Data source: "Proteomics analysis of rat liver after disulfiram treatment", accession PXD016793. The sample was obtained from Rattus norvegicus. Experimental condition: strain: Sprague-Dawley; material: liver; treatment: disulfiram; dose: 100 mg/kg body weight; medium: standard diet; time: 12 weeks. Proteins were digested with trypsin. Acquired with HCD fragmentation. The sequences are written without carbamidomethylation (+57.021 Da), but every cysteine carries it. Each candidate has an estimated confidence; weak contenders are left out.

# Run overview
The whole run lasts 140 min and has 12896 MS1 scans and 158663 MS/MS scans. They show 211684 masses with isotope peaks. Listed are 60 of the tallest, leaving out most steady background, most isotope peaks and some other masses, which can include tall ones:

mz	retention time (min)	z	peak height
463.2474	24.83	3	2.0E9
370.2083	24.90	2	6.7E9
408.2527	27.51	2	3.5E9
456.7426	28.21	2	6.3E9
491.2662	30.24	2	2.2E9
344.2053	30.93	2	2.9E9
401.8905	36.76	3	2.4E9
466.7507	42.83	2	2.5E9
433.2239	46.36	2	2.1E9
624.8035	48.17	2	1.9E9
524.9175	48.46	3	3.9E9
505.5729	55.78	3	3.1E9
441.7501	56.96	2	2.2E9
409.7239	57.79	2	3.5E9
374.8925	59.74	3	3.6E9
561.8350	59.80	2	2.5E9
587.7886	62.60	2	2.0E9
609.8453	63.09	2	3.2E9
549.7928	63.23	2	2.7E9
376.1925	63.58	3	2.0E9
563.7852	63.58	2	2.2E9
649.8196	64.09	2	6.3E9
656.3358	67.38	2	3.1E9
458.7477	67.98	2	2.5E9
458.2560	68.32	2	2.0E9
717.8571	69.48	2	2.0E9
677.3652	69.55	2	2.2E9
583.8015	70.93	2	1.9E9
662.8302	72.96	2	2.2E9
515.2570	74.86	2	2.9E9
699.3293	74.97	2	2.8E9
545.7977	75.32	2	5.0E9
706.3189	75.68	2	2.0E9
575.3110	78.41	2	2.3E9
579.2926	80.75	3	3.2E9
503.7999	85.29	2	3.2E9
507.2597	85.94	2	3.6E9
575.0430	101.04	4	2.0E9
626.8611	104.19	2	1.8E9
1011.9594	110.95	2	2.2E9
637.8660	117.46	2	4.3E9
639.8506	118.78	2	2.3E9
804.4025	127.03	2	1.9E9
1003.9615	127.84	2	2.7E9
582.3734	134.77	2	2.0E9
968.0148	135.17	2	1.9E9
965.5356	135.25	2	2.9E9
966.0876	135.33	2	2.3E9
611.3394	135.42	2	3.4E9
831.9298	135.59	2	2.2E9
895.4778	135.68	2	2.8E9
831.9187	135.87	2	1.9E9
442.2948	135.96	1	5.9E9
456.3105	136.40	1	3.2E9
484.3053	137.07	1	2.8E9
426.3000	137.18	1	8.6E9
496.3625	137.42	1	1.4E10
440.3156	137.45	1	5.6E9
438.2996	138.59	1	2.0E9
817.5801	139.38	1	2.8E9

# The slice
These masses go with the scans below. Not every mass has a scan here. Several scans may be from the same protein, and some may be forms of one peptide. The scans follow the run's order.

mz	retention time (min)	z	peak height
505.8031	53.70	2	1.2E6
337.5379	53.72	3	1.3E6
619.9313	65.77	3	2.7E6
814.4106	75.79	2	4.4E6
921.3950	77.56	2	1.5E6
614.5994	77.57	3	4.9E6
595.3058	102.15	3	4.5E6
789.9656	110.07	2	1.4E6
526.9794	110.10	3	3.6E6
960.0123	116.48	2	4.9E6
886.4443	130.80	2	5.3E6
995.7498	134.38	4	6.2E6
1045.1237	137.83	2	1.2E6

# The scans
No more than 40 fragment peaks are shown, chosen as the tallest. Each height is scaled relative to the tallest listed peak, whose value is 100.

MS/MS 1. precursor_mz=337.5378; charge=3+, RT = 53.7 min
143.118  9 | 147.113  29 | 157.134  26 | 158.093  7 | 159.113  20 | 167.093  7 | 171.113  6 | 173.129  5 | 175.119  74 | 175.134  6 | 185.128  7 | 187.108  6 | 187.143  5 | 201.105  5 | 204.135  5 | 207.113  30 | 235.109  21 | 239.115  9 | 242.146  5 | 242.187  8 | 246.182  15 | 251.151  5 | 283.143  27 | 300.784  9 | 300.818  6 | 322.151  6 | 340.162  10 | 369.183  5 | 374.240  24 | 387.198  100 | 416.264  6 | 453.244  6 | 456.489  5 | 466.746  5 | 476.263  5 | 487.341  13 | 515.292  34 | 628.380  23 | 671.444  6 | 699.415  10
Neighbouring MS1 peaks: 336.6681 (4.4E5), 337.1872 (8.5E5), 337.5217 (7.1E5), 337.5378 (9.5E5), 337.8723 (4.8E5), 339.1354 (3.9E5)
Candidate: TTHLALGAVK, confident, 99%
Source protein: Integrin subunit alpha 9 (Itga9, D3ZN51)
Fragment assignments:
147.113	y1
246.182	y2
159.113	y3²⁺
374.240	y4
671.444	y7
340.162	b3
453.244	b4
322.151	b3-H2O

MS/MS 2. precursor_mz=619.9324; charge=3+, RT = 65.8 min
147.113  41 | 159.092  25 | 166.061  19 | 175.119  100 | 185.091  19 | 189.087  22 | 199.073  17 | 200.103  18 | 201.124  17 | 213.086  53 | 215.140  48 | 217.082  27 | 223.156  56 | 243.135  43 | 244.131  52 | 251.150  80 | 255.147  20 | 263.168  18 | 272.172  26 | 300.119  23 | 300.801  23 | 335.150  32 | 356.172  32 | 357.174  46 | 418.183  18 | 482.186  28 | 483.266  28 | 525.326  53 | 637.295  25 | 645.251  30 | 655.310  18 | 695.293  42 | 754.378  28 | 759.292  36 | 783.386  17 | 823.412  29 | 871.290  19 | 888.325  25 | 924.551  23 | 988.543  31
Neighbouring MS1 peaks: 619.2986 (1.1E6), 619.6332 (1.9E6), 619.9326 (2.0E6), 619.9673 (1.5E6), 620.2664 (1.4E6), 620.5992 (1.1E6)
Candidate: KFDYTVSEENYM(+15.99)CR, confident, 99%
Source protein: Glucosamine 6-phosphate N-acetyltransferase (Gnpnat1, A6KDZ8)
Fragment assignments:
175.119	y1
335.150	y2
482.186	y3
645.251	y4
759.292	y5
655.310	b5
754.378	b6
695.293	y5-CH4SO
637.295	b5-H2O

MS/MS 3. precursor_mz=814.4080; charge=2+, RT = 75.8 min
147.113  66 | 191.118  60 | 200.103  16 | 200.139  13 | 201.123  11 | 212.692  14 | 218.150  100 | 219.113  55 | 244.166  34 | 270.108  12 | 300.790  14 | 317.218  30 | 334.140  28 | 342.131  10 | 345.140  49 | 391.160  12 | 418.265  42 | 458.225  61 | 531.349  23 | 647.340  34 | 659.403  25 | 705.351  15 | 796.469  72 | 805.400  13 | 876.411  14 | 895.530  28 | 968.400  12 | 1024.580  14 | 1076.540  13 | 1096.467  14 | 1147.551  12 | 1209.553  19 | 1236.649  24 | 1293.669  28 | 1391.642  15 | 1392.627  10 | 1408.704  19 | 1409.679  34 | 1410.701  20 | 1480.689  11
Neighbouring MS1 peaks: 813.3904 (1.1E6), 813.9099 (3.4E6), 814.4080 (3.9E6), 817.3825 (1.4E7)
Candidate: not identified

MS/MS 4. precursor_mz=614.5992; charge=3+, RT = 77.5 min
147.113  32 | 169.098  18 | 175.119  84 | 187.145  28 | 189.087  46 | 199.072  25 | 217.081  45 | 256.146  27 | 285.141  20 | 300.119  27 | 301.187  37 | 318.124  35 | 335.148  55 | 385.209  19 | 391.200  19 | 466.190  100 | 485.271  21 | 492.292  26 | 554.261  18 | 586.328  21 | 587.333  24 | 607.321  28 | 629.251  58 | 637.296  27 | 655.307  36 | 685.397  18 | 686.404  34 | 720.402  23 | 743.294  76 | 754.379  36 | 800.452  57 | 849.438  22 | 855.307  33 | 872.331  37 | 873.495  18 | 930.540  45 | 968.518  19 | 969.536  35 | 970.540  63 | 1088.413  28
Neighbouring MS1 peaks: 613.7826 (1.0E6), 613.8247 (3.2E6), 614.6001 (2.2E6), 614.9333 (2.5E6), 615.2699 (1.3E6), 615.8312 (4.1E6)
Relative to scan 2, the neutral mass is about 16.00 Da lighter. The peaks in common include scan 2's b5, b6, y1 and y2. Shifted by that mass: scan 2's y3 to 466.190, y4 to 629.251, y5 to 743.294.
Candidate: KFDYTVSEENYMCR, confident, 99%
Source protein: Glucosamine 6-phosphate N-acetyltransferase (Gnpnat1, A6KDZ8)
Fragment assignments:
175.119	y1
335.148	y2
466.190	y3
629.251	y4
743.294	y5
872.331	y6
1088.413	y8
391.200	b3
554.261	b4
655.307	b5
754.379	b6
318.124	y2-NH3
855.307	y6-NH3
637.296	b5-H2O
189.087	internal SE-CO
199.072	internal SE-H2O
217.081	internal SE

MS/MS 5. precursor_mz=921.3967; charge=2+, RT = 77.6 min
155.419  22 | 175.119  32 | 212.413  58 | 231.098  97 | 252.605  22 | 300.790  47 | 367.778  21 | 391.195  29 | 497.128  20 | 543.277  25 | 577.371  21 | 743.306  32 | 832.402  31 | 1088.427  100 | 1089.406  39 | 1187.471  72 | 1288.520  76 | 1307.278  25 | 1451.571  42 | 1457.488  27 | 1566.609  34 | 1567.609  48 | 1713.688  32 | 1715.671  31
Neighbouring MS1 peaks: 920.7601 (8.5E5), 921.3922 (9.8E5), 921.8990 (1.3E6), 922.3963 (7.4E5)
Same neutral mass as scan 4, at another charge and at about the same time. Shared peaks include scan 4's b3, y1, y5 and y8.
Candidate: KFDYTVSEENYMCR, confident, 99%
Source protein: Glucosamine 6-phosphate N-acetyltransferase (Gnpnat1, A6KDZ8)
Fragment assignments:
175.119	y1
743.306	y5
1088.427	y8
1187.471	y9
1288.520	y10
1451.571	y11
1566.609	y12
1713.688	y13
391.195	b3
1567.609	y12 isotope

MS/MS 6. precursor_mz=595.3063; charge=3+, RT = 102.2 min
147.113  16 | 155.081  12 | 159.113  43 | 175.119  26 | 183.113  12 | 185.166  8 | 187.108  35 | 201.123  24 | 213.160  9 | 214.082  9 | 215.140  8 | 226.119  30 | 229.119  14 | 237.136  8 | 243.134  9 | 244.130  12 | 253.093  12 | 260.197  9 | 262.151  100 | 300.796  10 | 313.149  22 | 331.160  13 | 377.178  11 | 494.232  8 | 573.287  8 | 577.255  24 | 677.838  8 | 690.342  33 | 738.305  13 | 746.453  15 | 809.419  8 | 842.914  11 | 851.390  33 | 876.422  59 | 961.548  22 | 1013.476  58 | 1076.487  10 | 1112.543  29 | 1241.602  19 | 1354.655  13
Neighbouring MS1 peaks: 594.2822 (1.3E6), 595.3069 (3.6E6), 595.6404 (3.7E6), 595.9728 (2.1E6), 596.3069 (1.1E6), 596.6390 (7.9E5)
Candidate: VSGSVLEVHWIAEDSR, confident, 99%
Source protein: L antigen family member 3 (Lage3, A6KRQ5)
Fragment assignments:
175.119	y1
262.151	y2
377.178	y3
577.255	y5
690.342	y6
876.422	y7
1013.476	y8
1112.543	y9
1241.602	y10
1354.655	y11
677.838	y11²⁺
842.914	y15²⁺
187.108	b2
244.130	b3
331.160	b4
226.119	b3-H2O
313.149	b4-H2O
159.113	a2
185.166	internal VL-CO
201.123	internal EV-CO
213.160	internal VL
215.140	internal LE-CO
229.119	internal EV
237.136	internal VH
243.134	internal LE

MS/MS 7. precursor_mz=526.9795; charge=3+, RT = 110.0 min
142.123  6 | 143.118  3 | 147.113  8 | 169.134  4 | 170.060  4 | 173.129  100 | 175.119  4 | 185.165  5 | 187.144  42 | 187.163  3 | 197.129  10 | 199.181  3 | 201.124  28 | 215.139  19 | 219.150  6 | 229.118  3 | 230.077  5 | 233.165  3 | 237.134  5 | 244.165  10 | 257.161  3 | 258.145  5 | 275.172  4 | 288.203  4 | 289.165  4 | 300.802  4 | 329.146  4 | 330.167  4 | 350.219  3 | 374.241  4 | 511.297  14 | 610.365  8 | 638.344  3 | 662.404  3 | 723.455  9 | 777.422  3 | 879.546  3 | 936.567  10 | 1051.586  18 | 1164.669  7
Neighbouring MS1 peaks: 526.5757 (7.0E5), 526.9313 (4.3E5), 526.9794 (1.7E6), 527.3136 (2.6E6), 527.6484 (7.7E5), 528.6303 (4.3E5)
Candidate: SIITLDGGVLVHVQK, confident, 99%
Source protein: Fatty acid-binding protein, adipocyte (Fabp4, P70623)
Fragment assignments:
147.113	y1
275.172	y2
374.241	y3
511.297	y4
610.365	y5
723.455	y6
879.546	y8
936.567	y9
1051.586	y10
1164.669	y11
201.124	b2
257.161	y2-H2O
258.145	y2-NH3
173.129	a2
187.144	internal IT-CO
197.129	internal IT-H2O
215.139	internal IT
229.118	internal LD
230.077	internal DGG
237.134	internal VH
329.146	internal DGGV
330.167	internal TLD
350.219	internal LVH

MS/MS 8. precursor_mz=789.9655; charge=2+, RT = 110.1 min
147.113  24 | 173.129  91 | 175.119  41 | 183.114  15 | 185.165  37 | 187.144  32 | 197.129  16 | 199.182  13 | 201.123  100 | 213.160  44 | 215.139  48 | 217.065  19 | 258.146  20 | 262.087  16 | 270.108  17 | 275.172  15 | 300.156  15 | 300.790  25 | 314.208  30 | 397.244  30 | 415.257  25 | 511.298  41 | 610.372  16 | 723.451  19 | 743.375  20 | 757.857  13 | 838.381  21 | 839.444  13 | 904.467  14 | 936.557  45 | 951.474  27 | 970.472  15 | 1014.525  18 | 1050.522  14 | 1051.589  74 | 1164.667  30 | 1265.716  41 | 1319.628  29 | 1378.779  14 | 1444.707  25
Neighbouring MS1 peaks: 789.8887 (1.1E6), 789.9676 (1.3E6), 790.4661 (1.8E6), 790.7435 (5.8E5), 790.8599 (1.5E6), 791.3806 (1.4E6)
The same neutral mass as scan 7, at another charge and at about the same time. Shared peaks include scan 7's y1, y2, y4, y5, y6, y9, y10 and y11.
Candidate: SIITLDGGVLVHVQK, confident, 99%
Source protein: Fatty acid-binding protein, adipocyte (Fabp4, P70623)
Fragment assignments:
147.113	y1
275.172	y2
511.298	y4
610.372	y5
723.451	y6
936.557	y9
1051.589	y10
1164.667	y11
1265.716	y12
201.123	b2
314.208	b3
415.257	b4
258.146	y2-NH3
183.114	b2-H2O
397.244	b4-H2O
173.129	a2
185.165	internal VL-CO
187.144	internal IT-CO
197.129	internal IT-H2O
213.160	internal VL
215.139	internal IT

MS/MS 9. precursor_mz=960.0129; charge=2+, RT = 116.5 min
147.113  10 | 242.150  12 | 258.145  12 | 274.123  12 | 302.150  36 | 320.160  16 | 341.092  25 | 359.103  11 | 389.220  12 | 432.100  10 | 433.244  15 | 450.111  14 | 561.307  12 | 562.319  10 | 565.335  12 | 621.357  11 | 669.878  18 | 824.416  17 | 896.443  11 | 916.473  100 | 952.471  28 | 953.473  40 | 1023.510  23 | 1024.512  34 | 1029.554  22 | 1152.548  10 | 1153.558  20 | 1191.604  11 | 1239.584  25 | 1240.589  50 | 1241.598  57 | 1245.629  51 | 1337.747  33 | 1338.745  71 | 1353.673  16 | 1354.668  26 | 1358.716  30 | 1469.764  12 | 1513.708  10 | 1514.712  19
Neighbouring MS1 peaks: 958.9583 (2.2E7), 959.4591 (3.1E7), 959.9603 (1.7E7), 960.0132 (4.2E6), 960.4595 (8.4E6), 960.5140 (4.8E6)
Candidate: ATFLQISEIPQENSTIK, confident, 99%
Source protein: 1-acyl-sn-glycerol-3-phosphate acyltransferase (Agpat2, A6JTG5)
Fragment assignments:
147.113	y1
562.319	y5
916.473	y8
1029.554	y9
1245.629	y11
1358.716	y12
320.160	b3
433.244	b4
561.307	b5
302.150	b3-H2O
389.220	internal FLQ
Likely interfering peptide: LGSFCLSEAGAGSDSFALK, charge 2, m/z 958.96; its peaks: b3 258.145, y5 565.335, y8 824.416, y10 952.471, y11 1023.510, y12 1152.548, y13 1239.584

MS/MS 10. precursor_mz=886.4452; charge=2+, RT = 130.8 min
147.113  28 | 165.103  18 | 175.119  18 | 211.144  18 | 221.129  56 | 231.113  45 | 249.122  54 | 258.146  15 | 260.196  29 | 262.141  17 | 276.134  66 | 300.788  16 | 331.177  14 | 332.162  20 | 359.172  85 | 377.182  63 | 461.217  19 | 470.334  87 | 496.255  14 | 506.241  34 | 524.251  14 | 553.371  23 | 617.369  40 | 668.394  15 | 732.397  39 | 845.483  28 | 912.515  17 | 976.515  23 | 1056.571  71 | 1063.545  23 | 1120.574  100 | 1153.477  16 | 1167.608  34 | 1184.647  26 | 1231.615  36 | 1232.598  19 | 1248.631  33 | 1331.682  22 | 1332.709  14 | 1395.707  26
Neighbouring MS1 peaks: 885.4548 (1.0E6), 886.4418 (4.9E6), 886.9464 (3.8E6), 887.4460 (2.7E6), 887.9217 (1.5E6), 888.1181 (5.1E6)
Candidate: GAFTFQGSMIDM(+15.99)PLLK, confident, 99%
Source protein: Citramalyl-CoA lyase, mitochondrial (Clybl, Q5I0K3)
Fragment assignments:
147.113	y1
260.196	y2
470.334	y4
617.369	y5
732.397	y6
845.483	y7
976.515	y8
1063.545	y9
1120.574	y10
1248.631	y11
1395.707	y12
276.134	b3
377.182	b4
524.251	b5
553.371	y5-CH4SO
668.394	y6-CH4SO
1056.571	y10-CH4SO
1231.615	y11-NH3
359.172	b4-H2O
506.241	b5-H2O
496.255	a5
211.144	internal PL
221.129	internal FT-CO
231.113	internal FT-H2O
249.122	internal FT
332.162	internal SMI

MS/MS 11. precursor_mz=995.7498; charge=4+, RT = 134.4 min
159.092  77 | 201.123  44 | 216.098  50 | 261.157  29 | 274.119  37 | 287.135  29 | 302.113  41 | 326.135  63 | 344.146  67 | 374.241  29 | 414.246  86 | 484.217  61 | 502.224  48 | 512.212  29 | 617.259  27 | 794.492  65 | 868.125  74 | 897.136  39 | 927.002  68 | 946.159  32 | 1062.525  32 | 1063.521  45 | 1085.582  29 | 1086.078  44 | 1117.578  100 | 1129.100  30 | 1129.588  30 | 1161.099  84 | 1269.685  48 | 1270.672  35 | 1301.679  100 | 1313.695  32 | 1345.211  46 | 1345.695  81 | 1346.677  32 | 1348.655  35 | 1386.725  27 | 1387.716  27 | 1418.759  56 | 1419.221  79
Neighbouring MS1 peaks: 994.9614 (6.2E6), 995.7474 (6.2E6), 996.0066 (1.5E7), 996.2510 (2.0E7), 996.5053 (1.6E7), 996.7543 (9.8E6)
Candidate: EVDWSQNTAIFSPAISPM(+15.99)HPGEGLVLRPLCTADLNK, fairly confident, 90%
Source protein: Glucosamine 6-phosphate N-acetyltransferase (Gnpnat1, A6KDZ8)
Fragment assignments:
261.157	y2
374.241	y3
927.002	y17²⁺
1117.578	y20²⁺
1161.099	y21²⁺
1301.679	y24²⁺
868.125	y24³⁺
1345.211	y25²⁺
897.136	y25³⁺
946.159	y26³⁺
344.146	b3
617.259	b5
1085.582	y20-CH4SO²⁺
1129.100	y21-CH4SO²⁺
1269.685	y24-CH4SO²⁺
326.135	b3-H2O
512.212	b4-H2O
201.123	a2
216.098	internal SQ
274.119	internal WS
287.135	internal NTA
302.113	internal DW
159.092	immonium W
1086.078	y20-CH4SO²⁺ isotope

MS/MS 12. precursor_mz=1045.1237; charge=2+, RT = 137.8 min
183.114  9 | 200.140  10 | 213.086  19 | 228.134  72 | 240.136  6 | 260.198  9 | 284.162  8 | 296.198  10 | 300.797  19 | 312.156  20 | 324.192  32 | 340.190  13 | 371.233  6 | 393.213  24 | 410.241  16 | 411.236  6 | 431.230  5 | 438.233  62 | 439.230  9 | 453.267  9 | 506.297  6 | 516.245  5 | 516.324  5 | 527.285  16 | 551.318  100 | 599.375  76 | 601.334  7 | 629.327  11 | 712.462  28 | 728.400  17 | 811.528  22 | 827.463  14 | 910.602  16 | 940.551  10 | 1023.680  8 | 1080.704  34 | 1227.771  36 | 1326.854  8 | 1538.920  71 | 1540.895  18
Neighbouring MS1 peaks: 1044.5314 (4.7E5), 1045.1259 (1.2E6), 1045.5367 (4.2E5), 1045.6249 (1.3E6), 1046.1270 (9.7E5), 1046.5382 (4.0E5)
Candidate: (-17.03)-QVLNLPDVFGLVVLPLELK, confident, 99%
Source protein: F-box only protein 7 (Fbxo7, Q68FS3)
Fragment assignments:
260.198	y2
599.375	y5
712.462	y6
811.528	y7
910.602	y8
1023.680	y9
1080.704	y10
1227.771	y11
1538.920	y14
324.192	b3
438.233	b4
551.318	b5
371.233	y3-H2O
183.114	a2
296.198	a3
410.241	a4
200.140	internal LN-CO
213.086	internal PD
228.134	internal LN
312.156	internal PDV
340.190	internal PLE
453.267	internal LPLE
516.245	internal PDVFG
629.327	internal PDVFGL

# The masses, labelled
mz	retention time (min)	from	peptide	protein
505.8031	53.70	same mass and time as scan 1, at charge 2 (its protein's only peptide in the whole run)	TTHLALGAVK	Itga9 (rests on one peptide)
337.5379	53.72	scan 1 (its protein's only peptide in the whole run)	TTHLALGAVK	Itga9 (rests on one peptide)
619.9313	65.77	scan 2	KFDYTVSEENYM(+15.99)CR	Gnpnat1
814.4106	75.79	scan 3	unknown	-
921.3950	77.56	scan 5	KFDYTVSEENYMCR	Gnpnat1
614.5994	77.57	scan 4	KFDYTVSEENYMCR	Gnpnat1
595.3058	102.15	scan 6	VSGSVLEVHWIAEDSR	Lage3
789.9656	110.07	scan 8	SIITLDGGVLVHVQK	Fabp4
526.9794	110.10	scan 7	SIITLDGGVLVHVQK	Fabp4
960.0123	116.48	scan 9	ATFLQISEIPQENSTIK	Agpat2
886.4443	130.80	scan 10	GAFTFQGSMIDM(+15.99)PLLK	Clybl
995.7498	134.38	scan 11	EVDWSQNTAIFSPAISPM(+15.99)HPGEGLVLRPLCTADLNK	Gnpnat1
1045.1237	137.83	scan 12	(-17.03)-QVLNLPDVFGLVVLPLELK	Fbxo7

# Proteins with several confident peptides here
- Scans 2, 4, 5 and 11: 2 peptides of Glucosamine 6-phosphate N-acetyltransferase (Gnpnat1, A6KDZ8). These scans cover residues 16-51 and 167-180 of its 184 residues.